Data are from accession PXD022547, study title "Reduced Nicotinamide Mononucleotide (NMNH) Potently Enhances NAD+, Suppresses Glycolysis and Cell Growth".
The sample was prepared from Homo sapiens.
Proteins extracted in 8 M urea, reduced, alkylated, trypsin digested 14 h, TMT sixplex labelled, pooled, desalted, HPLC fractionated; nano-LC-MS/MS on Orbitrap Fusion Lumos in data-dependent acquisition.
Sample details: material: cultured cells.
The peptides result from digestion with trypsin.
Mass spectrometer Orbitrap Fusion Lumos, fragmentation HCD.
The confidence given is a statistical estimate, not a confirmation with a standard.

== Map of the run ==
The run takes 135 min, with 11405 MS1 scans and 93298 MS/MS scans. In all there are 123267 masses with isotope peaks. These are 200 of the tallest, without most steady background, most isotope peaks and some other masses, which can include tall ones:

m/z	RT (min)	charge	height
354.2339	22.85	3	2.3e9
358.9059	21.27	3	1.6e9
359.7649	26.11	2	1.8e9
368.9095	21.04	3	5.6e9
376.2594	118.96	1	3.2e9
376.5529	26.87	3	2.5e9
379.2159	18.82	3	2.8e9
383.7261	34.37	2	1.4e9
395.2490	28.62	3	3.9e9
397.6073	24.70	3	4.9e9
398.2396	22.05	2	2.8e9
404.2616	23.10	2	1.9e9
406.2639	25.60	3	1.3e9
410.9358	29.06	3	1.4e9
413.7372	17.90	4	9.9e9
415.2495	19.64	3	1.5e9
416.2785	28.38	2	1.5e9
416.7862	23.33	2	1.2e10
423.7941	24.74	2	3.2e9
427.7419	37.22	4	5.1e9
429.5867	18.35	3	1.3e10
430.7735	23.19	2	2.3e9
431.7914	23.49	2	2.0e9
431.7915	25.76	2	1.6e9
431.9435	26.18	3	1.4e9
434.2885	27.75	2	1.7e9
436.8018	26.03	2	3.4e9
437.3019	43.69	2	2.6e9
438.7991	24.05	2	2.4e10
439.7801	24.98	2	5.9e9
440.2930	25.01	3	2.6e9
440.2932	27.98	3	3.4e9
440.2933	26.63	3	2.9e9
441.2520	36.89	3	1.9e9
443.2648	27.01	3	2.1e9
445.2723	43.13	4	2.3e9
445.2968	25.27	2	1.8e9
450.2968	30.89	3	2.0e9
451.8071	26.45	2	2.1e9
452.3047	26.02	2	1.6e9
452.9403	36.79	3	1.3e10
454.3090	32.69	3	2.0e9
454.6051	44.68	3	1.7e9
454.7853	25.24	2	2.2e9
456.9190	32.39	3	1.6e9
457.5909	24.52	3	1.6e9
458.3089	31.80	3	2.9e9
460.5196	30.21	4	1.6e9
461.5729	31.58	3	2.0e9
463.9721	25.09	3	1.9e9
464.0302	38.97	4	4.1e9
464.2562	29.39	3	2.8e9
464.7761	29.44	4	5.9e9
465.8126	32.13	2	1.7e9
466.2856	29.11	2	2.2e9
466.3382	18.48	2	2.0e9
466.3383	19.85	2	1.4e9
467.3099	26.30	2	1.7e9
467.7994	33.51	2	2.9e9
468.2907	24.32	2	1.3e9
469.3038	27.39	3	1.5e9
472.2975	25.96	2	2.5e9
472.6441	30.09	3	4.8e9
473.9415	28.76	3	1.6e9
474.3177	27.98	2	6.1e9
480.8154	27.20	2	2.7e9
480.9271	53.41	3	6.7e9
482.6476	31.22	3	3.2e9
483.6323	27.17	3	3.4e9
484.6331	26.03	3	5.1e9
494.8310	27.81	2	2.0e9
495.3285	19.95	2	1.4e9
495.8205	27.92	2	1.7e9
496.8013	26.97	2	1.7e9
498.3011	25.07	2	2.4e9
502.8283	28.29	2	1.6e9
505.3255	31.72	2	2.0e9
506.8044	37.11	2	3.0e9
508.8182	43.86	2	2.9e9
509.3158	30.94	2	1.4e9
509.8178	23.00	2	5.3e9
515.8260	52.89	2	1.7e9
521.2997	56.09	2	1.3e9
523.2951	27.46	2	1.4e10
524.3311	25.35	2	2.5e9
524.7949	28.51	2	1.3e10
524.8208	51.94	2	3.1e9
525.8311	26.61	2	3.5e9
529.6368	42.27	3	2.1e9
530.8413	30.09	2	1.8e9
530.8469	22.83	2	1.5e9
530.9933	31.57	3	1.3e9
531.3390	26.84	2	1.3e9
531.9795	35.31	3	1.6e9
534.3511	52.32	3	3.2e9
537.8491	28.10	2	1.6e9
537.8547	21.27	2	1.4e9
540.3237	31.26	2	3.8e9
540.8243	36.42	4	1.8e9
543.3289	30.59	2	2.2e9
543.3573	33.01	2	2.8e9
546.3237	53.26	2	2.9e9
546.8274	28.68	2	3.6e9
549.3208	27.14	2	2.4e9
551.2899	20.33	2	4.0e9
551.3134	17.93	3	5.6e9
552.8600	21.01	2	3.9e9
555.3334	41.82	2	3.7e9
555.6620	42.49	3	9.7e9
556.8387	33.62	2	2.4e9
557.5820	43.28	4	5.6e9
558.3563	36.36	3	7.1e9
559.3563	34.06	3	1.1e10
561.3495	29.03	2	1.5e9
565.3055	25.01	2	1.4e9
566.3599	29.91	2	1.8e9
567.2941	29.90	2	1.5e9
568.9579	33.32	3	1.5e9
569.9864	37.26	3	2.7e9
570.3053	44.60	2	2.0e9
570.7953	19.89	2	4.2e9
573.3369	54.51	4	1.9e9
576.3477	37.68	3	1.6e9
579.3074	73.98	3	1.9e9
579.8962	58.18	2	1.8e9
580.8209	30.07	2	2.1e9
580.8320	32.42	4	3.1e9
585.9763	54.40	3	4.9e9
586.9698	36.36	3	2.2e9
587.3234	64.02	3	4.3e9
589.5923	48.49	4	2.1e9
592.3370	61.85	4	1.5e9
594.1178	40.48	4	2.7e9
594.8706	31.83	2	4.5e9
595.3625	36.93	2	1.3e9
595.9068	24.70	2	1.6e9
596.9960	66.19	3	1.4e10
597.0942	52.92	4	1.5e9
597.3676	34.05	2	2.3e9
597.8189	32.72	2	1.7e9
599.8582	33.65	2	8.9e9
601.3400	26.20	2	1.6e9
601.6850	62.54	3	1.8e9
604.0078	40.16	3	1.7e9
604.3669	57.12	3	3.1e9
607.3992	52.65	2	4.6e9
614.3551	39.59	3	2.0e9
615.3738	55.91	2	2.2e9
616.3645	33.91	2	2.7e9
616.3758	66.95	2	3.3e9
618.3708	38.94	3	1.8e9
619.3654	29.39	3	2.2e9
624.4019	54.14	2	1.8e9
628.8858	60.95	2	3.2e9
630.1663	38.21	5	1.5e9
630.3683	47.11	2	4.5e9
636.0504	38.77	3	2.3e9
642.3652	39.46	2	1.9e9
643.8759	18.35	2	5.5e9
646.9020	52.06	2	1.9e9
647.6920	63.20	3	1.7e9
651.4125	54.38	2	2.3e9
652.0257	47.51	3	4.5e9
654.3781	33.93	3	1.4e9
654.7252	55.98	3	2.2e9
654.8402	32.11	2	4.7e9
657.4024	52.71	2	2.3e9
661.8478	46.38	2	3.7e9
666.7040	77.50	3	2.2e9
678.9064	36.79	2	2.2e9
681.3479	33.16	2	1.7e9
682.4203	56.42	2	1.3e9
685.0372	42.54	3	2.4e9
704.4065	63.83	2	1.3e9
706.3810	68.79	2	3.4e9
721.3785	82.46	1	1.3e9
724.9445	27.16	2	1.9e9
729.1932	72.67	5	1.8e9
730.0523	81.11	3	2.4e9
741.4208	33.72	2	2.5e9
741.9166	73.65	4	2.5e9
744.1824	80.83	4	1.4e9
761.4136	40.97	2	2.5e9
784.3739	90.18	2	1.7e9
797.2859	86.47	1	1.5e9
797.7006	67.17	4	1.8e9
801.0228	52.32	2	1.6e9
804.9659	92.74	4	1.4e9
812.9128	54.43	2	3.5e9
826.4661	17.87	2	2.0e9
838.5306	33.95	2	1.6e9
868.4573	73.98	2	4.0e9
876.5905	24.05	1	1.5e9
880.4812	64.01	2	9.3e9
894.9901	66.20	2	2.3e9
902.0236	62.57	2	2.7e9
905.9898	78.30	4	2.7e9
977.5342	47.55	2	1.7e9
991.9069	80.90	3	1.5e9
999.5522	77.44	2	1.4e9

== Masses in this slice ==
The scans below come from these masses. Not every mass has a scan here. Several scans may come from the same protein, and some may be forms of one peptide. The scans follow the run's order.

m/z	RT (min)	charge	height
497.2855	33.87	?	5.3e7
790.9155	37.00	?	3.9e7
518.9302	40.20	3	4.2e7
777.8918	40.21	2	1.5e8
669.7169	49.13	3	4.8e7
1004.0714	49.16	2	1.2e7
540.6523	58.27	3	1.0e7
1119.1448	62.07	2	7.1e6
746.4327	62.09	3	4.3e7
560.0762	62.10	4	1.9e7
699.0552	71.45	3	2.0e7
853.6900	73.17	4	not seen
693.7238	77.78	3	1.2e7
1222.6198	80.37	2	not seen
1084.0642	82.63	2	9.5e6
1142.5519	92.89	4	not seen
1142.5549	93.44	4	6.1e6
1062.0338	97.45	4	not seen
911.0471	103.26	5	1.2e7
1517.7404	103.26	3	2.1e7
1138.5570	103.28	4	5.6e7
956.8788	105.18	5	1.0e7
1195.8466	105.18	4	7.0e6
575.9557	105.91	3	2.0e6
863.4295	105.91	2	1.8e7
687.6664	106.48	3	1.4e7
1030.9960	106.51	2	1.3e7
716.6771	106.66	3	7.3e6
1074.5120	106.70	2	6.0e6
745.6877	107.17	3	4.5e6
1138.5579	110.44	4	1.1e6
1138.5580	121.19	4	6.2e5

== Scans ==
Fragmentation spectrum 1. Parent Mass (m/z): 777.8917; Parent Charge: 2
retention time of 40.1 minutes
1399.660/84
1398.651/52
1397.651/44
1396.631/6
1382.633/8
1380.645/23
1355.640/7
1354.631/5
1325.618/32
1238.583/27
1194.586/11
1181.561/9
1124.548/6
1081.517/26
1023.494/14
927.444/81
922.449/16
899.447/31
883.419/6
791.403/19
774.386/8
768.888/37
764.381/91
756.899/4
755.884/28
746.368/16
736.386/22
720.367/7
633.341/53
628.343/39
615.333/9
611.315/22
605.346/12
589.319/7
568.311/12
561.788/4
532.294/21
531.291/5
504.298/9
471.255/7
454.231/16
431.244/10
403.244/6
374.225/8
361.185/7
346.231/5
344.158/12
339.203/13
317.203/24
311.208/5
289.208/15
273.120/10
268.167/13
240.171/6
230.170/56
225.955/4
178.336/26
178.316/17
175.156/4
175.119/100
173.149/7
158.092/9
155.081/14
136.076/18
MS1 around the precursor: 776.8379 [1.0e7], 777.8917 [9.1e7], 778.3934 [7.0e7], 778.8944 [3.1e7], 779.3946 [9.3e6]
Fragment ions: 136.076 [immonium Y], 155.081 [PG internal], 158.092 [y1-NH3], 175.119 [y1], 230.170 [whole tag], 268.167 [PGI internal], 273.120 [y2-NH3], 289.208 [a1], 317.203 [b1], 339.203 [PGIA internal], 344.158 [y3-NH3], 346.231 [a2], 361.185 [y3], 374.225 [b2], 403.244 [a3], 431.244 [b3], 454.231 [PGIAD internal], 504.298 [a4], 531.291 [y5], 532.294 [b4], 605.346 [a5], 611.315 [y6-NH3], 615.333 [b5-H2O], 628.343 [y6], 633.341 [b5], 736.386 [a6], 746.368 [b6-H2O], 764.381 [b6], 768.888 [precursor-H2O^2], 774.386 [y7-NH3], 791.403 [y7], 899.447 [a7], 922.449 [y8], 927.444 [b7], 1023.494 [y9], 1081.517 [b9], 1124.548 [y10], 1181.561 [y11], 1194.586 [b10], 1238.583 [y12]
Matches:
#1 (tmt)-SGGTTMYPGIADR, 99%
Protein: Actin, cytoplasmic 2 (ACTG1, P63261) (or a close relative)

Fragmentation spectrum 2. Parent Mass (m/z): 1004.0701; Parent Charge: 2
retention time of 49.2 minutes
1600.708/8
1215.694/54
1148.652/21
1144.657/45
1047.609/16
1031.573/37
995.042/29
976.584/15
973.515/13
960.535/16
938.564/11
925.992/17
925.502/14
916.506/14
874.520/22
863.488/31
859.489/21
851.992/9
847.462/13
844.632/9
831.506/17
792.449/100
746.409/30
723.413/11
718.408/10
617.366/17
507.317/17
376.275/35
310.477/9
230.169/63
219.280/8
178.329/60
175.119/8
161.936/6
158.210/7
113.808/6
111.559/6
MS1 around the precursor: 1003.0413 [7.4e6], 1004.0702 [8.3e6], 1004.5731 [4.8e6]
Fragment ions: 230.169 [whole tag], 376.275 [y1], 507.317 [y2], 617.366 [b3], 718.408 [a4], 746.409 [b4], 792.449 [y5], 859.489 [b5], 863.488 [y6], 874.520 [y12^2], 938.564 [y13^2], 960.535 [b6], 976.584 [y7], 1031.573 [b7], 1047.609 [y8], 1144.657 [b8], 1148.652 [y9], 1215.694 [b9]
Matches:
#1 MQK(tmt)EITALAPSTMK(tmt), 99%
Protein: Actin, cytoplasmic 2 (ACTG1, P63261) (or a close relative)

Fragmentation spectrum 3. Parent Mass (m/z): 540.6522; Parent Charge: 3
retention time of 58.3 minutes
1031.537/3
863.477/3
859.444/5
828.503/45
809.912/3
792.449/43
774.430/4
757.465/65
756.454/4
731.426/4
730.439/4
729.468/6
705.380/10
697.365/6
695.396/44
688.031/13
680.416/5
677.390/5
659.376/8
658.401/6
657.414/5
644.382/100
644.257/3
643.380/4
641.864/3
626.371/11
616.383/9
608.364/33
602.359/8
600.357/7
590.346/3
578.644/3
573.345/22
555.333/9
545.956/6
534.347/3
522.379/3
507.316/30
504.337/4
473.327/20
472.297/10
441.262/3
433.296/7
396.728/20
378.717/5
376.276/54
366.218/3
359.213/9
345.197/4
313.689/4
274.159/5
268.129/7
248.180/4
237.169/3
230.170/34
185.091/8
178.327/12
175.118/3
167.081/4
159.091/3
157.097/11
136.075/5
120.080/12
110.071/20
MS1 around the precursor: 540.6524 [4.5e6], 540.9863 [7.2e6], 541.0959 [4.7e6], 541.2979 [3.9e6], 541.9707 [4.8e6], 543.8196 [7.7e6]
Relative to scan 2, this peptide measures about 387.19 Da lighter. Shared peaks include scan 2's y1, y2 and y5. Shifted by that mass: that scan's b4 to 359.213 (b1 here), b5 to 472.297 (b2 here), b6 to 573.345 (b3 here), b7 to 644.382 (b4 here), b8 to 757.465 (b5 here).
Fragment ions: 157.097 [PS-CO internal], 167.081 [PS-H2O internal], 185.091 [PS internal], 230.170 [whole tag], 359.213 [b1], 376.276 [y1], 396.728 [y5^2], 472.297 [b2], 507.316 [y2], 555.333 [b3-H2O], 573.345 [b3], 608.364 [y3], 616.383 [a4], 626.371 [b4-H2O], 644.382 [b4], 677.390 [y4-H2O], 695.396 [y4], 729.468 [a5], 757.465 [b5], 792.449 [y5], 828.503 [b6]
Matches:
#1 (tmt)-EITALAPSTMK(tmt), 99%
Protein: Actin, cytoplasmic 2 (ACTG1, P63261) (or a close relative)

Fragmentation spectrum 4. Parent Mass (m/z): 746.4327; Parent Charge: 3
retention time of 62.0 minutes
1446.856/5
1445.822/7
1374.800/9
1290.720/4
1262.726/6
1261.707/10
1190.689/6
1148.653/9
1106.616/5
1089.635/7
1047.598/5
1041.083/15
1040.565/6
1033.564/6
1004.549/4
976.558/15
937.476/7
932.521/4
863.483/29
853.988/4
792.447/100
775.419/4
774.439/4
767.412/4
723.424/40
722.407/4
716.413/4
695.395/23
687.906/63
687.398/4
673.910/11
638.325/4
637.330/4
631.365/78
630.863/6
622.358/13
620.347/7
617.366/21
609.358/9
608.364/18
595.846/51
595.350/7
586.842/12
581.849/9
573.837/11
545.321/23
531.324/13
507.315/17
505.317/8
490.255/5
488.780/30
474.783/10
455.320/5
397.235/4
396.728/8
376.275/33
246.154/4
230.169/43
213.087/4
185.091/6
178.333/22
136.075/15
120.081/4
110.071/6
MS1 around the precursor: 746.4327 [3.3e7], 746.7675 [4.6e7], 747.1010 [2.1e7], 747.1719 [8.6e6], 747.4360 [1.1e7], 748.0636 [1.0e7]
Relative to scan 2, the neutral mass is about 230.15 Da heavier. Recurring here: scan 2's y1, y2, y5, y6, y8 and y9. Shifted by that mass: scan 2's b4 to 976.558, b5 to 1089.635, b6 to 1190.689, b8 to 1374.800.
Fragment ions: 185.091 [PS internal], 230.169 [whole tag], 376.275 [y1], 396.728 [y5^2], 488.780 [b4^2], 490.255 [b2], 507.315 [y2], 545.321 [b5^2], 586.842 [b6-H2O^2], 595.846 [b6^2], 608.364 [y3], 622.358 [b7-H2O^2], 631.365 [b7^2], 687.906 [b8^2], 695.395 [y4], 723.424 [b9^2], 774.439 [y5-H2O], 775.419 [y5-NH3], 792.447 [y5], 863.483 [y6], 976.558 [b4], 1047.598 [y8], 1089.635 [b5], 1148.653 [y9], 1190.689 [b6], 1374.800 [b8]
Matches:
#1 (tmt)-MQ(deam)K(tmt)EITALAPSTMK(tmt), 80%
Protein: Actin, cytoplasmic 2 (ACTG1, P63261) (or a close relative), if the peptide is right

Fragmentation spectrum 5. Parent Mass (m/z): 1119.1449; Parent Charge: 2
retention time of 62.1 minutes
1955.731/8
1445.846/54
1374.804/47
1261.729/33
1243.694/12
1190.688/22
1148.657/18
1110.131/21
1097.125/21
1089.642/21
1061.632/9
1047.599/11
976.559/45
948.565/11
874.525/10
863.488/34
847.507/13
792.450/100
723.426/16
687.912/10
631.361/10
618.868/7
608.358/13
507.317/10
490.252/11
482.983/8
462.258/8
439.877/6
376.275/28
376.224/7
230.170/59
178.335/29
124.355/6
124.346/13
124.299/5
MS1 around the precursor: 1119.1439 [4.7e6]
Against scan 2, the neutral mass is about 230.15 Da heavier. Shared peaks include scan 2's y1, y2, y5, y6, y8, y9 and y12^2. Shifted by that mass: scan 2's b3 to 847.507, b4 to 976.559, b5 to 1089.642, b6 to 1190.688, b7 to 1261.729.
Fragment ions: 230.170 [whole tag], 376.275 [y1], 462.258 [a2], 490.252 [b2], 507.317 [y2], 608.358 [y3], 631.361 [b7^2], 687.912 [b8^2], 723.426 [b9^2], 792.450 [y5], 847.507 [b3], 863.488 [y6], 874.525 [y12^2], 948.565 [a4], 976.559 [b4], 1047.599 [y8], 1089.642 [b5], 1110.131 [precursor-H2O^2], 1148.657 [y9], 1190.688 [b6], 1243.694 [b7-H2O], 1261.729 [b7], 1374.804 [b8], 1445.846 [b9]
Matches:
#1 (tmt)-MQ(deam)K(tmt)EITALAPSTMK(tmt), 99%
Protein: Actin, cytoplasmic 2 (ACTG1, P63261) (or a close relative)

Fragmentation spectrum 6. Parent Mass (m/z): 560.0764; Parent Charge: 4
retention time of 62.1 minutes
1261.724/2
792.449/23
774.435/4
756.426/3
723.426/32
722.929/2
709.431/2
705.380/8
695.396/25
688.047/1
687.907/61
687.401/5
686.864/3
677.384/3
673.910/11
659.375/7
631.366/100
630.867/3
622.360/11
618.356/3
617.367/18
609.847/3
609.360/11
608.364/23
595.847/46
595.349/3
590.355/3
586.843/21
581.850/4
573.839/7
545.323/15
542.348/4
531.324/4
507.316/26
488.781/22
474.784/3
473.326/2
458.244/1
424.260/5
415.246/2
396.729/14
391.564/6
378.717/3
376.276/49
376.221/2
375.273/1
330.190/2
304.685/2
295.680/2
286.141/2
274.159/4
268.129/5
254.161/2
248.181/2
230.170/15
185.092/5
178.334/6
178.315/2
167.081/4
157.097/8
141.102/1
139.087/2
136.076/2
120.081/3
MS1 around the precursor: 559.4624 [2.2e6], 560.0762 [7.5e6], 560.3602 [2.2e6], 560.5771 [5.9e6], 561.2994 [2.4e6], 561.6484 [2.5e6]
Same neutral mass as scan 5, in a different charge state and at about the same time. The peaks in common include scan 5's b7, b7^2, b8^2, b9^2, y1, y2, y3 and y5.
Fragment ions: 157.097 [PS-CO internal], 167.081 [PS-H2O internal], 185.092 [PS internal], 230.170 [whole tag], 254.161 [y2^2], 268.129 [PST-H2O internal], 286.141 [PST internal], 295.680 [y3-H2O^2], 304.685 [y3^2], 376.276 [y1], 396.729 [y5^2], 424.260 [b3^2], 488.781 [b4^2], 507.316 [y2], 545.323 [b5^2], 586.843 [b6-H2O^2], 590.355 [y3-H2O], 595.847 [b6^2], 608.364 [y3], 622.360 [b7-H2O^2], 631.366 [b7^2], 677.384 [y4-H2O], 687.907 [b8^2], 695.396 [y4], 723.426 [b9^2], 774.435 [y5-H2O], 792.449 [y5], 1261.724 [b7]
Matches:
#1 (tmt)-MQ(deam)K(tmt)EITALAPSTMK(tmt), 85%
Protein: Actin, cytoplasmic 2 (ACTG1, P63261) (or a close relative)

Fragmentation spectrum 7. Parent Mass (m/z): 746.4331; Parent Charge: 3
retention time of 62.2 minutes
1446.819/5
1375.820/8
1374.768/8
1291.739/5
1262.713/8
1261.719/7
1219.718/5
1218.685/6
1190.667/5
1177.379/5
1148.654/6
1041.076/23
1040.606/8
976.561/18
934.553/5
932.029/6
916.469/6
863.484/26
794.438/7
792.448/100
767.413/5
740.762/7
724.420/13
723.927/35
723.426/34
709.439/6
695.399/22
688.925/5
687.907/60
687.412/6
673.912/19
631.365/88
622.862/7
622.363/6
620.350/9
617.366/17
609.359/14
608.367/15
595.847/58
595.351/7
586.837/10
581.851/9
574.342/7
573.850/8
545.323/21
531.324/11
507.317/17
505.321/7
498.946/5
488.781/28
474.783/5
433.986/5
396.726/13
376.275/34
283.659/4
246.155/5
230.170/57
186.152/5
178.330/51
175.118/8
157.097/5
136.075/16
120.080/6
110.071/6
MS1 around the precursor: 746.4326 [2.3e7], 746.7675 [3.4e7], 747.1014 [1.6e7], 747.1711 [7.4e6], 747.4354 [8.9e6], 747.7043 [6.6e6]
Same neutral mass and time as scan 5, whose b7^2, b8^2, b9^2, y2, y3, y5, y6 and y9 recur. So this is probably the same peptide, although on its own this scan gives no match.
Fragment ions: -
Matches: unidentified

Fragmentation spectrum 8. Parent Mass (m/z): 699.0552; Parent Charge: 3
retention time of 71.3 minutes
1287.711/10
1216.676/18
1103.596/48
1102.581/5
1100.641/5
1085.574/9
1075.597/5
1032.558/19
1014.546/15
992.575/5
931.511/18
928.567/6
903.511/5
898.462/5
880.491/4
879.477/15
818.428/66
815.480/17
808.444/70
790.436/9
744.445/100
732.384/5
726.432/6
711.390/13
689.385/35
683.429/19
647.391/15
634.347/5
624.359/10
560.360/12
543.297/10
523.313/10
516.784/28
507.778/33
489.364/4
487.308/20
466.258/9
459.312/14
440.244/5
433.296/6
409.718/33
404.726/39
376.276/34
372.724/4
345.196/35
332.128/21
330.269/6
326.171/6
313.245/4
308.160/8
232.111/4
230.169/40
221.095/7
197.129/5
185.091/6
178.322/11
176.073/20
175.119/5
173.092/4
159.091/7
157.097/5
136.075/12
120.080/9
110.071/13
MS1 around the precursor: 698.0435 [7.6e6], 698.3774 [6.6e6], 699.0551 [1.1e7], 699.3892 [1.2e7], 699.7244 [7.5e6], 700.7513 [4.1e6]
Fragment ions: 157.097 [PS-CO internal], 173.092 [TA internal], 185.091 [PS internal], 230.169 [whole tag], 345.196 [b3^2], 372.724 [y5-CH4SO^2], 376.276 [y1], 404.726 [y5^2], 409.718 [b4^2], 440.244 [y6^2], 459.312 [y2-CH4SO], 466.258 [b5^2], 507.778 [b6-H2O^2], 516.784 [b6^2], 523.313 [y2], 543.297 [b7-H2O^2], 560.360 [y3-CH4SO], 624.359 [y3], 647.391 [y4-CH4SO], 689.385 [b3], 711.390 [y4], 744.445 [y5-CH4SO], 790.436 [y5-H2O], 808.444 [y5], 815.480 [y6-CH4SO], 818.428 [b4], 879.477 [y6], 903.511 [a5], 928.567 [y7-CH4SO], 931.511 [b5], 1014.546 [b6-H2O], 1032.558 [b6], 1075.597 [a7], 1103.596 [b7], 1216.676 [b8], 1287.711 [b9]
Matches:
#1 (tmt)-MQK(lac)EITALAPSTM(ox)K(tmt), 75%
Protein: Actin, cytoplasmic 2 (ACTG1, P63261) (or a close relative), if the peptide is right

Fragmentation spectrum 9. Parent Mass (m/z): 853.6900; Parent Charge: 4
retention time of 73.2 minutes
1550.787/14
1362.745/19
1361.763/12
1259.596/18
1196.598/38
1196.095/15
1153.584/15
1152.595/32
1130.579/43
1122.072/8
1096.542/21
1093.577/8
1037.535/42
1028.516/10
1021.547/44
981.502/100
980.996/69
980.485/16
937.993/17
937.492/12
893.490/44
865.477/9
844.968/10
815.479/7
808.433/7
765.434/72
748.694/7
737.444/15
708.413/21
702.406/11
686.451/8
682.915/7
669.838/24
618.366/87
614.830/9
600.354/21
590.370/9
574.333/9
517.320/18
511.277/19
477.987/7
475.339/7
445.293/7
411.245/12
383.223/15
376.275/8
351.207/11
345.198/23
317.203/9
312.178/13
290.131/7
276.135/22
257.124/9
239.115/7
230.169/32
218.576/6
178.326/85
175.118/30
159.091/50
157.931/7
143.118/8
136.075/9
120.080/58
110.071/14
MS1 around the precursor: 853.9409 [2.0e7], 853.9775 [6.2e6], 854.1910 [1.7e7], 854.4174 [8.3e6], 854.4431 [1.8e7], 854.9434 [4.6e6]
Fragment ions: 110.071 [immonium H], 120.080 [immonium F], 136.075 [immonium Y], 159.091 [immonium W], 175.118 [y1], 230.169 [whole tag], 257.124 [QQ internal], 276.135 [FQ internal], 312.178 [y2], 317.203 [b1], 383.223 [y7^2], 411.245 [y3], 445.293 [SK(tmt) internal], 517.320 [b3], 590.370 [a4], 600.354 [b4-H2O], 618.366 [b4], 708.413 [y6], 765.434 [b5], 893.490 [b6], 937.492 [y14^2], 937.993 [y14^2 M+1], 980.996 [y15^2], 981.502 [y9], 1021.547 [b7], 1037.535 [y16^2], 1096.542 [y10], 1122.072 [y17-NH3^2], 1130.579 [y17^2], 1152.595 [b8], 1196.095 [y18^2], 1196.598 [y18^2 M+1], 1259.596 [y11], 1550.787 [b23^2]
Matches:
#1 (tmt)-SLSTFQQMWISK(tmt)QEYDESGPSIVHR, 99%
Protein: Actin, cytoplasmic 2 (ACTG1, P63261) (or a close relative)

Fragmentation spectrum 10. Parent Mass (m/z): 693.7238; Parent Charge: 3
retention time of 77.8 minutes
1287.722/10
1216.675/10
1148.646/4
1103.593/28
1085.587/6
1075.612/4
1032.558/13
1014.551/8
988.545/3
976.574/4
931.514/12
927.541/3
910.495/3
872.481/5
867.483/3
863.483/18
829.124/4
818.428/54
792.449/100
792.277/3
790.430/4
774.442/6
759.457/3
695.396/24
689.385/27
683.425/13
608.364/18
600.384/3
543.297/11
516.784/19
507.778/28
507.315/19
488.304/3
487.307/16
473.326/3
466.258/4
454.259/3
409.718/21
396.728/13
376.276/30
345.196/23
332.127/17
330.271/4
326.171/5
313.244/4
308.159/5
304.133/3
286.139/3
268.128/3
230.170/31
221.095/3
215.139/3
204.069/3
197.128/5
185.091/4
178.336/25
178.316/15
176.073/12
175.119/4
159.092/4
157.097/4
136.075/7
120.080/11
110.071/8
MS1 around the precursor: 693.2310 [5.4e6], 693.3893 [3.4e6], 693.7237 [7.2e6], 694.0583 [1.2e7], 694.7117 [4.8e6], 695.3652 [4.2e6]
Against scan 2, the neutral mass is about 72.02 Da heavier. The peaks in common include scan 2's y1, y2, y5, y6, y7 and y9. Shifted by that mass: scan 2's b3 to 689.385, b4 to 818.428, b5 to 931.514, b6 to 1032.558, b7 to 1103.593.
Fragment ions: 157.097 [PS-CO internal], 185.091 [PS internal], 197.128 [IT-H2O internal], 215.139 [IT internal], 230.170 [whole tag], 268.128 [PST-H2O internal], 286.139 [PST internal], 345.196 [b3^2], 376.276 [y1], 396.728 [y5^2], 409.718 [b4^2], 466.258 [b5^2], 507.315 [y2], 507.778 [b6-H2O^2], 516.784 [b6^2], 543.297 [b7-H2O^2], 608.364 [y3], 689.385 [b3], 695.396 [y4], 774.442 [y5-H2O], 790.430 [a4], 792.449 [y5], 818.428 [b4], 863.483 [y6], 931.514 [b5], 976.574 [y7], 1014.551 [b6-H2O], 1032.558 [b6], 1085.587 [b7-H2O], 1103.593 [b7], 1148.646 [y9], 1216.675 [b8], 1287.722 [b9]
Matches:
#1 (tmt)-MQK(lac)EITALAPSTMK(tmt), 75%
Protein: Actin, cytoplasmic 2 (ACTG1, P63261) (or a close relative), if the peptide is right

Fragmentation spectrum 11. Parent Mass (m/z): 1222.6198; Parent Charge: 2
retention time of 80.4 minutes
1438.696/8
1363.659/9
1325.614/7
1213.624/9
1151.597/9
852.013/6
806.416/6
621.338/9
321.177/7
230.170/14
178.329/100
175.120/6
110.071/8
Fragment ions: 175.120 [y1], 230.170 [whole tag], 621.338 [b3], 806.416 [b5], 1213.624 [precursor-H2O^2], 1325.614 [y13], 1438.696 [y14]
Matches:
#1 (tmt)-DLYANTVLSGGTTMYPGIADR, 90%
Protein: Actin, cytoplasmic 2 (ACTG1, P63261) (or a close relative)

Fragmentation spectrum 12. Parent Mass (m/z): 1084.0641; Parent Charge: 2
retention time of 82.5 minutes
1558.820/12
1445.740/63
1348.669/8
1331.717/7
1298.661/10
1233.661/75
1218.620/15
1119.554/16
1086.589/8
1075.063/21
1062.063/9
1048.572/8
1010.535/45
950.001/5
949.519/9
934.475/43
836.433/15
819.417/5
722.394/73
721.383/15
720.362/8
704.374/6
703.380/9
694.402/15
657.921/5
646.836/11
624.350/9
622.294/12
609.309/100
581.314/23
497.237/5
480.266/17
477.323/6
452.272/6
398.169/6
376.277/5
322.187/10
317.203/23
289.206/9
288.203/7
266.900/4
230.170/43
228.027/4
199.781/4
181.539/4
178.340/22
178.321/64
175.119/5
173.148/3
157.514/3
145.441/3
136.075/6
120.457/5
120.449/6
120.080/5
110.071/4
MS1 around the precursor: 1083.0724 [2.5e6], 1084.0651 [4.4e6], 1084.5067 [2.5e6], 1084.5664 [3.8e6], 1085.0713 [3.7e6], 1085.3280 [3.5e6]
Fragment ions: 120.080 [immonium F], 136.075 [immonium Y], 230.170 [whole tag], 289.206 [a1], 317.203 [b1], 322.187 [y2], 398.169 [PDGQ internal], 452.272 [a2], 480.266 [b2], 497.237 [PDGQV internal], 581.314 [a3], 609.309 [b3], 622.294 [y5], 694.402 [a4], 704.374 [b4-H2O], 722.394 [b4], 836.433 [y7], 934.475 [b6], 949.519 [y8], 1048.572 [y9], 1075.063 [precursor-H2O^2], 1119.554 [b8], 1218.620 [b9], 1233.661 [y11], 1331.717 [b10], 1445.740 [y13], 1558.820 [y14]
Matches:
#1 (tmt)-SYELPDGQVITIGNERF, 99%
Protein: Actin, cytoplasmic 2 (ACTG1, P63261) (or a close relative)

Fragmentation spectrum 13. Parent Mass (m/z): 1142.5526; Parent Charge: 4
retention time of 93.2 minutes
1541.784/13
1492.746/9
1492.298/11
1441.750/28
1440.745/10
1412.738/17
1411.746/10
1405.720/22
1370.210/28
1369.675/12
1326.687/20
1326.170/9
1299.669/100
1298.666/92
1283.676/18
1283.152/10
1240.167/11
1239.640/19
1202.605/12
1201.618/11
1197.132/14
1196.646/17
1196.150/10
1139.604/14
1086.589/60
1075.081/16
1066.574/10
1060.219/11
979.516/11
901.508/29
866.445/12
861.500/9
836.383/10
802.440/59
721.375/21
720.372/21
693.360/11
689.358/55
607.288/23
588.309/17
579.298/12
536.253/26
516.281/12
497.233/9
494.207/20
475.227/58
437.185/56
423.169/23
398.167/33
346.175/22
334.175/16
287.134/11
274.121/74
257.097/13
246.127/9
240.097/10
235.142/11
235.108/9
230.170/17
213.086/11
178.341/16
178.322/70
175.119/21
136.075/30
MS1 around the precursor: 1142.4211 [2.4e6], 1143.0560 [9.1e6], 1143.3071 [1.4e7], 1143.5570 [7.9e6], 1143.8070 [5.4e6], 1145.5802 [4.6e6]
Fragment ions: 136.075 [immonium Y], 175.119 [y1], 213.086 [PD internal], 230.170 [whole tag], 246.127 [a2], 274.121 [b2], 287.134 [y2-NH3], 334.175 [YVA internal], 398.167 [PDGQ internal], 423.169 [C(cam)YV internal], 437.185 [b3], 475.227 [y4], 494.207 [C(cam)YVA internal], 497.233 [PDGQV internal], 536.253 [b4], 579.298 [a5], 588.309 [y5], 607.288 [b5], 689.358 [y6], 720.372 [b6], 802.440 [y7], 901.508 [y8], 1086.589 [y10], 1201.618 [y11], 1298.666 [y12], 1299.669 [y12 M+1], 1411.746 [y13], 1412.738 [y13 M+1], 1440.745 [y25^2]
Matches:
#1 LC(cam)YVALDFEQEM(ox)ATAASSSSLEK(tmt)SYELPDGQVITIGNER, 90%
Protein: Actin, cytoplasmic 2 (ACTG1, P63261) (or a close relative)

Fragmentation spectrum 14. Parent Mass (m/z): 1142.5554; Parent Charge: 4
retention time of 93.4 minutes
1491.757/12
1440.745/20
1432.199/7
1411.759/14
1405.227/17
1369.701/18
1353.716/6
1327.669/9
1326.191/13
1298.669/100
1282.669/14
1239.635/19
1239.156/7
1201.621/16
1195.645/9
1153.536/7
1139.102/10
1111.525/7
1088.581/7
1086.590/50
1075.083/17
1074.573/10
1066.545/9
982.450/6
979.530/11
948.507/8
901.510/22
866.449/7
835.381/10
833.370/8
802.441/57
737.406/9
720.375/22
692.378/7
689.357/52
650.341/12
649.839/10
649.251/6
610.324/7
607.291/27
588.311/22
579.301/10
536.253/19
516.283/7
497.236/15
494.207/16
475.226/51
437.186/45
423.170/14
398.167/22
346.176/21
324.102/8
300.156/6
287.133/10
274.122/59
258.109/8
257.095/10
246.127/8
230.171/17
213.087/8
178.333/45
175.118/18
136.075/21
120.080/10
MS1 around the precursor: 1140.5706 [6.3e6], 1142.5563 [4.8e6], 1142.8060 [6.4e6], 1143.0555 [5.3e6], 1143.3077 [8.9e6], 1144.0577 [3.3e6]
Same precursor as scan 13 and at about the same time. The peaks in common include scan 13's y6, y7, y8, y10, y11, y12, y13 and y25^2.
Fragment ions: 120.080 [immonium F], 136.075 [immonium Y], 175.118 [y1], 213.087 [PD internal], 230.171 [whole tag], 246.127 [a2], 258.109 [EQ internal], 274.122 [b2], 287.133 [y2-NH3], 300.156 [ALD internal], 324.102 [C(cam)Y internal], 398.167 [PDGQ internal], 423.170 [C(cam)YV internal], 437.186 [b3], 475.226 [y4], 494.207 [C(cam)YVA internal], 497.236 [PDGQV internal], 536.253 [b4], 588.311 [y5], 607.291 [b5], 649.839 [y12^2], 650.341 [y12^2 M+1], 689.357 [y6], 692.378 [a6], 720.375 [b6], 737.406 [EK(tmt)SY internal], 802.441 [y7], 901.510 [y8], 1074.573 [y17^2], 1075.083 [y17^2 M+1], 1086.590 [y10], 1139.102 [y18^2], 1195.645 [y19^2], 1201.621 [y11], 1239.156 [y20^2], 1282.669 [y21^2], 1298.669 [y12], 1326.191 [y22^2], 1369.701 [y23^2], 1405.227 [y24^2], 1411.759 [y13], 1440.745 [y25^2]
Matches:
#1 LC(cam)YVALDFEQEM(ox)ATAASSSSLEK(tmt)SYELPDGQVITIGNER, 99%
Protein: Actin, cytoplasmic 2 (ACTG1, P63261) (or a close relative)

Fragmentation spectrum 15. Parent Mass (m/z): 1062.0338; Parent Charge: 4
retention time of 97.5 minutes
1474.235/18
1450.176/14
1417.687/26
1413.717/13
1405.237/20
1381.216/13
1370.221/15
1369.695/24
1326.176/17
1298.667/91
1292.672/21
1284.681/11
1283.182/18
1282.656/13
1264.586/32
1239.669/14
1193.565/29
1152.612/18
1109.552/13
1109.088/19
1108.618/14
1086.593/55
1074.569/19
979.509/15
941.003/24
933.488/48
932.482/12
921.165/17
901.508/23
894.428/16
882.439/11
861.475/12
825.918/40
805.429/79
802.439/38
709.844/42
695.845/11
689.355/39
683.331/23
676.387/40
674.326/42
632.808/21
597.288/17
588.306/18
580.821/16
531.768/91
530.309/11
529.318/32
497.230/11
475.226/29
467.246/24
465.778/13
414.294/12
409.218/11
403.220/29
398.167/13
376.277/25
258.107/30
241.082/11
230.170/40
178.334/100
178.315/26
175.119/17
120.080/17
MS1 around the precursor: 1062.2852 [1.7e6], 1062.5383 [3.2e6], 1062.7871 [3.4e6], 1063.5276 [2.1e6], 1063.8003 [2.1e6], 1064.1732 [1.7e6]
Against scan 13, this peptide measures about 322.08 Da lighter. The peaks in common include that scan's y1, y4, y5, y6, y7, y8, y10 and y12.
Fragment ions: 120.080 [immonium F], 175.119 [y1], 230.170 [whole tag], 258.107 [EQ internal], 398.167 [PDGQ internal], 414.294 [b2], 475.226 [y4], 529.318 [b3], 588.306 [y5], 676.387 [b4], 689.355 [y6], 802.439 [y7], 805.429 [b5], 901.508 [y8], 933.488 [b6], 1074.569 [y17^2], 1086.593 [y10], 1193.565 [b8], 1264.586 [b9], 1282.656 [y21^2], 1298.667 [y12], 1326.176 [y22^2], 1369.695 [y23^2], 1405.237 [y24^2], 1417.687 [b22^2], 1474.235 [b23^2]
Matches:
#1 (tmt)-ALDFEQEMATAASSSSLEK(tmt)SYELPDGQVITIGNER, 99%
Protein: Actin, cytoplasmic 2 (ACTG1, P63261) (or a close relative)

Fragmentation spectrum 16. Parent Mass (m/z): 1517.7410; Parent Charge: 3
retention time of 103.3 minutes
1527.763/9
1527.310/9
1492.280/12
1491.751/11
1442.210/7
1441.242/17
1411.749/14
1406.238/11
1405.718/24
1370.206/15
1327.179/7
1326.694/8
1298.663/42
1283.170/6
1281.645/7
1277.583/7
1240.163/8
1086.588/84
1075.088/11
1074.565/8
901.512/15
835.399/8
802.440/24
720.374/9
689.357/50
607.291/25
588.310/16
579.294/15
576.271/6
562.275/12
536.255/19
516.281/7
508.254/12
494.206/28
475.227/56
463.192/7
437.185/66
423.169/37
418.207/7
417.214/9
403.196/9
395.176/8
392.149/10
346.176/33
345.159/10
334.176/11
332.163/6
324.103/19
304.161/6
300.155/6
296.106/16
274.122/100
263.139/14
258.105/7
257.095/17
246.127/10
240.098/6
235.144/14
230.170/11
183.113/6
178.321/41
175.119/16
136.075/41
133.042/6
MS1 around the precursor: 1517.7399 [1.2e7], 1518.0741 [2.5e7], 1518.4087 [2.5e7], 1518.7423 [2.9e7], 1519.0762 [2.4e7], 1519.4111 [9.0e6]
Against scan 13, this peptide measures about 15.98 Da lighter. Recurring here: that scan's y4, y5, y6, y7, y8, y10, y12 and y13.
Fragment ions: 133.042 [immonium C(cam)], 136.075 [immonium Y], 175.119 [y1], 230.170 [whole tag], 235.144 [YV-CO internal], 246.127 [a2], 263.139 [YV internal], 274.122 [b2], 296.106 [C(cam)Y-CO internal], 300.155 [ALD internal], 304.161 [y2], 324.103 [C(cam)Y internal], 334.176 [YVA internal], 418.207 [y3], 423.169 [C(cam)YV internal], 437.185 [b3], 475.227 [y4], 494.206 [C(cam)YVA internal], 536.255 [b4], 579.294 [a5], 588.310 [y5], 607.291 [b5], 689.357 [y6], 720.374 [b6], 802.440 [y7], 835.399 [b7], 901.512 [y8], 1086.588 [y10], 1281.645 [y12-NH3], 1298.663 [y12], 1411.749 [y13]
Matches:
#1 LC(cam)YVALDFEQEMATAASSSSLEK(tmt)SYELPDGQVITIGNER, 90%
Protein: Actin, cytoplasmic 2 (ACTG1, P63261) (or a close relative)

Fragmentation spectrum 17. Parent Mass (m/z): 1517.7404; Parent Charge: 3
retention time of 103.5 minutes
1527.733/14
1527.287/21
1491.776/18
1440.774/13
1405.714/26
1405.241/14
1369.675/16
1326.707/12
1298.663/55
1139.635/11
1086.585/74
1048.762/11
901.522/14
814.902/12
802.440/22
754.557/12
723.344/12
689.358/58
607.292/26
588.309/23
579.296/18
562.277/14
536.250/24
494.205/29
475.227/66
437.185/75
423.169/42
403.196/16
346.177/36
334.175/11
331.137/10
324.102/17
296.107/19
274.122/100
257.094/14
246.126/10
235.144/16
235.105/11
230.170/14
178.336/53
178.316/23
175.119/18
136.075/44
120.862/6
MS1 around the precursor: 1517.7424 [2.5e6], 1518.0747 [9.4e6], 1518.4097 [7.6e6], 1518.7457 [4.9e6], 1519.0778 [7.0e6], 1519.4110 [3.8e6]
The same precursor as scan 16 and at about the same time. Recurring here: that scan's y1, y4, y5, y6, y7, y8, y10 and y12.
Fragment ions: 136.075 [immonium Y], 175.119 [y1], 230.170 [whole tag], 246.126 [a2], 274.122 [b2], 296.107 [C(cam)Y-CO internal], 324.102 [C(cam)Y internal], 334.175 [YVA internal], 423.169 [C(cam)YV internal], 437.185 [b3], 475.227 [y4], 494.205 [C(cam)YVA internal], 536.250 [b4], 579.296 [a5], 588.309 [y5], 607.292 [b5], 689.358 [y6], 802.440 [y7], 901.522 [y8], 1086.585 [y10], 1298.663 [y12], 1405.241 [y24^2]
Matches:
#1 LC(cam)YVALDFEQEMATAASSSSLEK(tmt)SYELPDGQVITIGNER, 90%
Protein: Actin, cytoplasmic 2 (ACTG1, P63261) (or a close relative)

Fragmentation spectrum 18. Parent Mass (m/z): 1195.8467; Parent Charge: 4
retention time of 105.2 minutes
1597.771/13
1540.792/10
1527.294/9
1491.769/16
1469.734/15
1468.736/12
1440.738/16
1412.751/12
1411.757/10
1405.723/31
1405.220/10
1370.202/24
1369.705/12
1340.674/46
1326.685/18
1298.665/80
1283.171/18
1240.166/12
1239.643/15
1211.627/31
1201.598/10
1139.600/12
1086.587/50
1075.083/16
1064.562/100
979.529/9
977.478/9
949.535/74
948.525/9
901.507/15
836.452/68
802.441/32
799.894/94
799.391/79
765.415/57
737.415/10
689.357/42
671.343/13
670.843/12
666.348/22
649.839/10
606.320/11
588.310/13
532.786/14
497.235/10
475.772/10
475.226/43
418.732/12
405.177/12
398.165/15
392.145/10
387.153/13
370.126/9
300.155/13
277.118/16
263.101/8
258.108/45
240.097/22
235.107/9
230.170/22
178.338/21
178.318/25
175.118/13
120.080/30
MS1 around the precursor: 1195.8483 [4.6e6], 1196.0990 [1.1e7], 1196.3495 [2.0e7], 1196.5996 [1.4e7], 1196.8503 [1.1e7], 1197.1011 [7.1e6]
Relative to scan 16, this peptide measures about 229.16 Da heavier. Shared peaks include scan 16's y4, y5, y6, y7, y8, y10, y12 and y13. Moved by the same mass: scan 16's b3 to 666.348, b4 to 765.415, b5 to 836.452, b6 to 949.535, b7 to 1064.562.
Fragment ions: 120.080 [immonium F], 175.118 [y1], 230.170 [whole tag], 235.107 [DF-CO internal], 240.097 [EQ-H2O internal], 258.108 [EQ internal], 263.101 [DF internal], 277.118 [FE internal], 300.155 [ALD internal], 387.153 [EQE internal], 392.145 [DFE internal], 398.165 [PDGQ internal], 405.177 [FEQ internal], 475.226 [y4], 497.235 [PDGQV internal], 588.310 [y5], 649.839 [y12^2], 666.348 [b3], 671.343 [y6-H2O], 689.357 [y6], 737.415 [a4], 765.415 [b4], 802.441 [y7], 836.452 [b5], 901.507 [y8], 949.535 [b6], 1064.562 [b7], 1086.587 [y10], 1211.627 [b8], 1298.665 [y12], 1340.674 [b9], 1369.705 [y23^2], 1370.202 [y23^2 M+1], 1405.220 [y24^2], 1405.723 [y24^2 M+1], 1411.757 [y13], 1412.751 [y13 M+1], 1440.738 [y25^2], 1468.736 [b10], 1469.734 [b10 M+1], 1540.792 [y14], 1597.771 [b11]
Matches:
#1 (tmt)-LC(cam)YVALDFEQEMATAASSSSLEK(tmt)SYELPDGQVITIGNER, 99%
Protein: Actin, cytoplasmic 2 (ACTG1, P63261) (or a close relative)

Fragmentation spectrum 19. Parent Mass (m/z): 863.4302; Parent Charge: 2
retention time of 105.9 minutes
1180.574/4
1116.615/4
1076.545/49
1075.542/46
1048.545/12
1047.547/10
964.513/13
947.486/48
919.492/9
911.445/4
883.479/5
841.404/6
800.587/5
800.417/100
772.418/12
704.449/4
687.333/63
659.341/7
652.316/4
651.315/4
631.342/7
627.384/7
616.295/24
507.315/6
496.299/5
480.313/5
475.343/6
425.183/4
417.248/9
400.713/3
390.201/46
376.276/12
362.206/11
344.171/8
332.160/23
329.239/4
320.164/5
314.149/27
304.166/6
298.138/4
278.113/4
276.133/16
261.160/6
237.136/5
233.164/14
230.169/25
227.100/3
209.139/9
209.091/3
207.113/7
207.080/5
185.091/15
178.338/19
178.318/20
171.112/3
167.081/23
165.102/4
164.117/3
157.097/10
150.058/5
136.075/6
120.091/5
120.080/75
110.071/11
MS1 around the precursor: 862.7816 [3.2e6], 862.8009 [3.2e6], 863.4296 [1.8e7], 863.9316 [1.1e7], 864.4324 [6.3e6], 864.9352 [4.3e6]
Fragment ions: 120.080 [immonium F], 150.058 [y1], 157.097 [PS-CO internal], 167.081 [PS-H2O internal], 171.112 [LG internal], 185.091 [PS internal], 207.080 [y2], 230.169 [whole tag], 233.164 [LF-CO internal], 261.160 [LF internal], 276.133 [FQ internal], 298.138 [PEA internal], 314.149 [PSF-H2O internal], 320.164 [y3], 332.160 [PSF internal], 362.206 [a1], 390.201 [b1], 616.295 [b3], 651.315 [y6], 659.341 [a4], 687.333 [b4], 772.418 [a5], 800.417 [b5], 919.492 [a6], 947.486 [b6], 1047.547 [a7], 1048.545 [a7 M+1], 1075.542 [b7], 1076.545 [b7 M+1]
Matches:
#1 (tmt)-C(cam)PEALFQPSFLGM, 99%
Protein: Actin, cytoplasmic 2 (ACTG1, P63261) (or a close relative)

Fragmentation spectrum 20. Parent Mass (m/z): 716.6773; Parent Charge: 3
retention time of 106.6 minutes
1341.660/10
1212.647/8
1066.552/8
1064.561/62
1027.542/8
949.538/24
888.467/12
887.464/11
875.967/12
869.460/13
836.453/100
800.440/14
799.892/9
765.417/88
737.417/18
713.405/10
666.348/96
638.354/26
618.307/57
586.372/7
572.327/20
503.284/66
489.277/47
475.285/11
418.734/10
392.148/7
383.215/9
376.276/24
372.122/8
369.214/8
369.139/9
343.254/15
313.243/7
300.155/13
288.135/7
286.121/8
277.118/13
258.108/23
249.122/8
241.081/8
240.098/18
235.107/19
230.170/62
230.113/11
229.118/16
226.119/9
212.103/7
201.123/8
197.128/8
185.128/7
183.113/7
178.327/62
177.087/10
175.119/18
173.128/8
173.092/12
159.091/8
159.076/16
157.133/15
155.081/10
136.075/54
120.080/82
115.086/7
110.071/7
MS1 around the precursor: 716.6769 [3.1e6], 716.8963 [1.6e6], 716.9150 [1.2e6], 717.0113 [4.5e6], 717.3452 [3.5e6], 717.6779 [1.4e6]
Relative to scan 18, the neutral mass is about 2632.35 Da lighter. Recurring here: that scan's b3, b4, b5, b6 and b7.
Fragment ions: 120.080 [immonium F], 136.075 [immonium Y], 155.081 [AT-H2O internal], 157.133 [AL-CO internal], 159.076 [y2-H2O], 173.092 [AT internal], 177.087 [y2], 185.128 [AL internal], 201.123 [LD-CO internal], 229.118 [LD internal], 230.113 [y3-H2O], 230.170 [whole tag], 240.098 [EQ-H2O internal], 249.122 [FE-CO internal], 258.108 [EQ internal], 277.118 [FE internal], 300.155 [ALD internal], 343.254 [b1], 392.148 [DFE internal], 475.285 [a2], 503.284 [b2], 638.354 [a3], 666.348 [b3], 737.417 [a4], 765.417 [b4], 836.453 [b5], 949.538 [b6], 1064.561 [b7]
Matches:
#1 (tmt)-LC(cam)YVALDFEQEMATAAS, 99%
Protein: Actin, cytoplasmic 2 (ACTG1, P63261) (or a close relative)

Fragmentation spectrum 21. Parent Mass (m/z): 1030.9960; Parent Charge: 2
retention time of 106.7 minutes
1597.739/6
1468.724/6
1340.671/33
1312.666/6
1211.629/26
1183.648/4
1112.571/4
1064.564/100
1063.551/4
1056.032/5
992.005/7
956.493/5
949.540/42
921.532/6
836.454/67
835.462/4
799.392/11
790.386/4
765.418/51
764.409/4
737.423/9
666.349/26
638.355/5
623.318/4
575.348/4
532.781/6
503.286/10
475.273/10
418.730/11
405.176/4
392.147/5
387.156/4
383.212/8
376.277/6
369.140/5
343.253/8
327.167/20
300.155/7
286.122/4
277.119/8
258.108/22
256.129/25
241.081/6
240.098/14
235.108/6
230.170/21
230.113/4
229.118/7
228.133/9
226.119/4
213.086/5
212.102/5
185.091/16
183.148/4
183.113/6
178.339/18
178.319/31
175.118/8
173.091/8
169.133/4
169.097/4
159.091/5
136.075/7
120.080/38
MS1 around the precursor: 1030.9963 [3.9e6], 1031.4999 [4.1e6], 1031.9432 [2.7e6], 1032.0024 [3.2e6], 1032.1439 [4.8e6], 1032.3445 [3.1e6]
Relative to scan 20, the neutral mass is about 87.03 Da lighter. The peaks in common include that scan's b1, b2, b3, b4, b5, b6 and b7.
Fragment ions: 120.080 [immonium F], 136.075 [immonium Y], 173.091 [AT internal], 229.118 [LD internal], 230.113 [EQ-CO internal], 230.170 [whole tag], 240.098 [EQ-H2O internal], 258.108 [EQ internal], 277.119 [FE internal], 300.155 [ALD internal], 343.253 [b1], 392.147 [DFE internal], 405.176 [FEQ internal], 503.286 [b2], 638.355 [a3], 666.349 [b3], 737.423 [a4], 765.418 [b4], 836.454 [b5], 949.540 [b6], 1064.564 [b7], 1211.629 [b8], 1340.671 [b9], 1468.724 [b10]
Matches:
#1 (tmt)-LC(cam)YVALDFEQEMATAA, 99%
Protein: Actin, cytoplasmic 2 (ACTG1, P63261) (or a close relative)

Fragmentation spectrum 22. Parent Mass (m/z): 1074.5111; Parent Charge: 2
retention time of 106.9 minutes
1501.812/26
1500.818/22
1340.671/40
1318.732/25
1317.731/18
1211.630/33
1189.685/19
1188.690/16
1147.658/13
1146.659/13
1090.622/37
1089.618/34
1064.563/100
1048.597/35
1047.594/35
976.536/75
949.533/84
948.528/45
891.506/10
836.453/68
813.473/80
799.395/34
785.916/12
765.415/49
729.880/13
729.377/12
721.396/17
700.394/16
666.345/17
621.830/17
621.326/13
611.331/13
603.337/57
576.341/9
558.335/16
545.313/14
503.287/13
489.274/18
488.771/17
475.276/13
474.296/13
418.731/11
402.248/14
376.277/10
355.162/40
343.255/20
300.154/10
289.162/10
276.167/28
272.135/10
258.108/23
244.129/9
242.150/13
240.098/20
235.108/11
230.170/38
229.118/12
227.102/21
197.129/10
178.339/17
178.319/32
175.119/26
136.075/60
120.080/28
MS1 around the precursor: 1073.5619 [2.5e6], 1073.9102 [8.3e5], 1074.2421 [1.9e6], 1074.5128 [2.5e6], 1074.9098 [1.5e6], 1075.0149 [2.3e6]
The same neutral mass as scan 20, in a different charge state and at about the same time. The peaks in common include scan 20's b1, b2, b3, b4, b5, b6 and b7.
Fragment ions: 120.080 [immonium F], 136.075 [immonium Y], 230.170 [whole tag], 244.129 [ATA internal], 300.154 [ALD internal], 343.255 [b1], 503.287 [b2], 666.345 [b3], 765.415 [b4], 836.453 [b5], 949.533 [b6], 1064.563 [b7], 1211.630 [b8], 1340.671 [b9]
Matches:
#1 (tmt)-LC(cam)YVALDFEQEMATAAS, 99%
Protein: Actin, cytoplasmic 2 (ACTG1, P63261) (or a close relative)

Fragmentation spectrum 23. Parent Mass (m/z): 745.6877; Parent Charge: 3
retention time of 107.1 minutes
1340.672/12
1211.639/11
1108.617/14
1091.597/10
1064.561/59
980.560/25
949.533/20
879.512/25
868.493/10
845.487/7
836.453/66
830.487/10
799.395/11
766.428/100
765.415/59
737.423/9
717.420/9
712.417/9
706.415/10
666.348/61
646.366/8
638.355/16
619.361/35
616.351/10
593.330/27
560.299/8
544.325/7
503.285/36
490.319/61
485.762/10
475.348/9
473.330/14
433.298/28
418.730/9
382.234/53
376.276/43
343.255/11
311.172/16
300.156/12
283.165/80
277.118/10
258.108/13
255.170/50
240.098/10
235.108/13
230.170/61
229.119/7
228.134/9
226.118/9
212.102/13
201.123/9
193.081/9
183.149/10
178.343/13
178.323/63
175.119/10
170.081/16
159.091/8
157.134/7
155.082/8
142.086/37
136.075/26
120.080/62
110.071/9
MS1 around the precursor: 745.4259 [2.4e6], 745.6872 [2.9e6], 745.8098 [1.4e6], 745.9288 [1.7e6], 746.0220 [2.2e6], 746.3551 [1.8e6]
Against scan 20, this peptide measures about 87.03 Da heavier. The peaks in common include scan 20's b1, b2, b3, b4, b5, b6 and b7.
Fragment ions: 120.080 [immonium F], 136.075 [immonium Y], 193.081 [y2], 230.170 [whole tag], 300.156 [ALD internal], 343.255 [b1], 503.285 [b2], 638.355 [a3], 666.348 [b3], 737.423 [a4], 765.415 [b4], 836.453 [b5], 949.533 [b6], 1064.561 [b7], 1211.639 [b8], 1340.672 [b9]
Matches:
#1 (tmt)-LC(cam)YVALDFEQEMATAASS, 99%
Protein: Actin, cytoplasmic 2 (ACTG1, P63261) (or a close relative)

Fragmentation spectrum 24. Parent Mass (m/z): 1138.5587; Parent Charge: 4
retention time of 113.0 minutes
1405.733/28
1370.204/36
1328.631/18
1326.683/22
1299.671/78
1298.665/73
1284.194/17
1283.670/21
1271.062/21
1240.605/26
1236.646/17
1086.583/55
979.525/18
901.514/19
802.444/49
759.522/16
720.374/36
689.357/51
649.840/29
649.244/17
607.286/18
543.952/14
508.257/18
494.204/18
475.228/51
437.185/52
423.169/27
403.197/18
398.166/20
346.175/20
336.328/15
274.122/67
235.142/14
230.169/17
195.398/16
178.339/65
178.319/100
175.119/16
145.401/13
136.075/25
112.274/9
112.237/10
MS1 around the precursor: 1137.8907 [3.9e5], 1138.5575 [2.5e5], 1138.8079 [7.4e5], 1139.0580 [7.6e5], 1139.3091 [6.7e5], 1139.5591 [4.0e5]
Same neutral mass as scan 16, at another charge, but 10 min later. Recurring here: that scan's b6, y1, y4, y6, y7, y8, y10 and y12.
Fragment ions: 136.075 [immonium Y], 175.119 [y1], 230.169 [whole tag], 274.122 [b2], 398.166 [PDGQ internal], 423.169 [C(cam)YV internal], 437.185 [b3], 475.228 [y4], 494.204 [C(cam)YVA internal], 607.286 [b5], 649.840 [y12^2], 689.357 [y6], 720.374 [b6], 802.444 [y7], 901.514 [y8], 1086.583 [y10], 1298.665 [y12], 1299.671 [y12 M+1]
Matches:
#1 LC(cam)YVALDFEQEMATAASSSSLEK(tmt)SYELPDGQVITIGNER, 90%
Protein: Actin, cytoplasmic 2 (ACTG1, P63261) (or a close relative)

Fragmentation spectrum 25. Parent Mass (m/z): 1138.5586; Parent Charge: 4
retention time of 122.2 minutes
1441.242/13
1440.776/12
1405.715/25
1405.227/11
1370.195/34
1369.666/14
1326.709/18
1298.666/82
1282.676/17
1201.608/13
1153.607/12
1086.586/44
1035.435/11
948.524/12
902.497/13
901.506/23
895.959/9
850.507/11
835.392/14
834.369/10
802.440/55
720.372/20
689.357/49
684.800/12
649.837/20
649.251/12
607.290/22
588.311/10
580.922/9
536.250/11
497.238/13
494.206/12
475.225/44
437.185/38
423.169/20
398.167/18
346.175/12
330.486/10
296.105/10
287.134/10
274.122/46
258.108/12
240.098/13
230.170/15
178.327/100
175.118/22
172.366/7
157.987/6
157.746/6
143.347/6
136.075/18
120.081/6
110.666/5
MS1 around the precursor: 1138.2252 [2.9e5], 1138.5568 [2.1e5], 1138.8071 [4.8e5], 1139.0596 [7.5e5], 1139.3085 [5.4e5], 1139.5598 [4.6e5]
The same precursor as scan 24, but 9 min later. Recurring here: that scan's y1, y4, y6, y7, y8, y10, y12 and y12^2.
Fragment ions: 120.081 [immonium F], 136.075 [immonium Y], 175.118 [y1], 230.170 [whole tag], 240.098 [EQ-H2O internal], 258.108 [EQ internal], 274.122 [b2], 287.134 [y2-NH3], 398.167 [PDGQ internal], 423.169 [C(cam)YV internal], 437.185 [b3], 475.225 [y4], 494.206 [C(cam)YVA internal], 497.238 [PDGQV internal], 536.250 [b4], 588.311 [y5], 607.290 [b5], 649.837 [y12^2], 689.357 [y6], 720.372 [b6], 802.440 [y7], 835.392 [b7], 895.959 [y16^2], 901.506 [y8], 1086.586 [y10], 1201.608 [y11], 1282.676 [y21^2], 1298.666 [y12], 1405.227 [y24^2]
Matches:
#1 LC(cam)YVALDFEQEMATAASSSSLEK(tmt)SYELPDGQVITIGNER, 90%
Protein: Actin, cytoplasmic 2 (ACTG1, P63261) (or a close relative)

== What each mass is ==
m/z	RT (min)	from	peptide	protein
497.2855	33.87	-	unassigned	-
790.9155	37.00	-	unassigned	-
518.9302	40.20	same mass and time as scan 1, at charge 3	(tmt)-SGGTTMYPGIADR	ACTG1 (or a close relative)
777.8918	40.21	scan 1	(tmt)-SGGTTMYPGIADR	ACTG1 (or a close relative)
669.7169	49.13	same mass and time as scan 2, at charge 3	MQK(tmt)EITALAPSTMK(tmt)	ACTG1 (or a close relative)
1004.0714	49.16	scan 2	MQK(tmt)EITALAPSTMK(tmt)	ACTG1 (or a close relative)
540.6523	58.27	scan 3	(tmt)-EITALAPSTMK(tmt)	ACTG1 (or a close relative)
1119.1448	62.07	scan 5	(tmt)-MQ(deam)K(tmt)EITALAPSTMK(tmt)	ACTG1 (or a close relative)
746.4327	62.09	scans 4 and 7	(tmt)-MQ(deam)K(tmt)EITALAPSTMK(tmt) (uncertain)	ACTG1 (or a close relative), if the peptide is right
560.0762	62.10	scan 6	(tmt)-MQ(deam)K(tmt)EITALAPSTMK(tmt)	ACTG1 (or a close relative)
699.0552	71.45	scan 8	(tmt)-MQK(lac)EITALAPSTM(ox)K(tmt) (uncertain)	ACTG1 (or a close relative), if the peptide is right
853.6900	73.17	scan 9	(tmt)-SLSTFQQMWISK(tmt)QEYDESGPSIVHR	ACTG1 (or a close relative)
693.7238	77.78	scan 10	(tmt)-MQK(lac)EITALAPSTMK(tmt) (uncertain)	ACTG1 (or a close relative), if the peptide is right
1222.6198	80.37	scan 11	(tmt)-DLYANTVLSGGTTMYPGIADR	ACTG1 (or a close relative)
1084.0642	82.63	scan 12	(tmt)-SYELPDGQVITIGNERF	ACTG1 (or a close relative)
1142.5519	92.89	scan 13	LC(cam)YVALDFEQEM(ox)ATAASSSSLEK(tmt)SYELPDGQVITIGNER	ACTG1 (or a close relative)
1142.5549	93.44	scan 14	LC(cam)YVALDFEQEM(ox)ATAASSSSLEK(tmt)SYELPDGQVITIGNER	ACTG1 (or a close relative)
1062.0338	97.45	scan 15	(tmt)-ALDFEQEMATAASSSSLEK(tmt)SYELPDGQVITIGNER	ACTG1 (or a close relative)
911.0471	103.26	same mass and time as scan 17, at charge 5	LC(cam)YVALDFEQEMATAASSSSLEK(tmt)SYELPDGQVITIGNER	ACTG1 (or a close relative)
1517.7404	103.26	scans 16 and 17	LC(cam)YVALDFEQEMATAASSSSLEK(tmt)SYELPDGQVITIGNER	ACTG1 (or a close relative)
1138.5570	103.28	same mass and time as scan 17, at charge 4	LC(cam)YVALDFEQEMATAASSSSLEK(tmt)SYELPDGQVITIGNER	ACTG1 (or a close relative)
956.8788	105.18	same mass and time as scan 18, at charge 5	(tmt)-LC(cam)YVALDFEQEMATAASSSSLEK(tmt)SYELPDGQVITIGNER	ACTG1 (or a close relative)
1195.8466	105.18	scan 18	(tmt)-LC(cam)YVALDFEQEMATAASSSSLEK(tmt)SYELPDGQVITIGNER	ACTG1 (or a close relative)
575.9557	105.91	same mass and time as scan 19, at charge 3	(tmt)-C(cam)PEALFQPSFLGM	ACTG1 (or a close relative)
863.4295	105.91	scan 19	(tmt)-C(cam)PEALFQPSFLGM	ACTG1 (or a close relative)
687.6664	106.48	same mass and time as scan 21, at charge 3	(tmt)-LC(cam)YVALDFEQEMATAA	ACTG1 (or a close relative)
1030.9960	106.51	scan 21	(tmt)-LC(cam)YVALDFEQEMATAA	ACTG1 (or a close relative)
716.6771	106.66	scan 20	(tmt)-LC(cam)YVALDFEQEMATAAS	ACTG1 (or a close relative)
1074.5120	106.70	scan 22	(tmt)-LC(cam)YVALDFEQEMATAAS	ACTG1 (or a close relative)
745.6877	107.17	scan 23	(tmt)-LC(cam)YVALDFEQEMATAASS	ACTG1 (or a close relative)
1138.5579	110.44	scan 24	LC(cam)YVALDFEQEMATAASSSSLEK(tmt)SYELPDGQVITIGNER	ACTG1 (or a close relative)
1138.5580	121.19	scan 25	LC(cam)YVALDFEQEMATAASSSSLEK(tmt)SYELPDGQVITIGNER	ACTG1 (or a close relative)

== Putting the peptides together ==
- Scans 1, 2, 3, 5, 6, 9, 11, 12, 13, 14, 15, 16, 17, 18, 19, 20, 21, 22, 23, 24 and 25: 12 peptides of Actin, cytoplasmic 2 (ACTG1, P63261). These scans cover residues 216-255, 257-269, 292-326 and 348-372 of its 375 residues. Each could also come from a close relative. Scans 4, 8 and 10 may belong here too.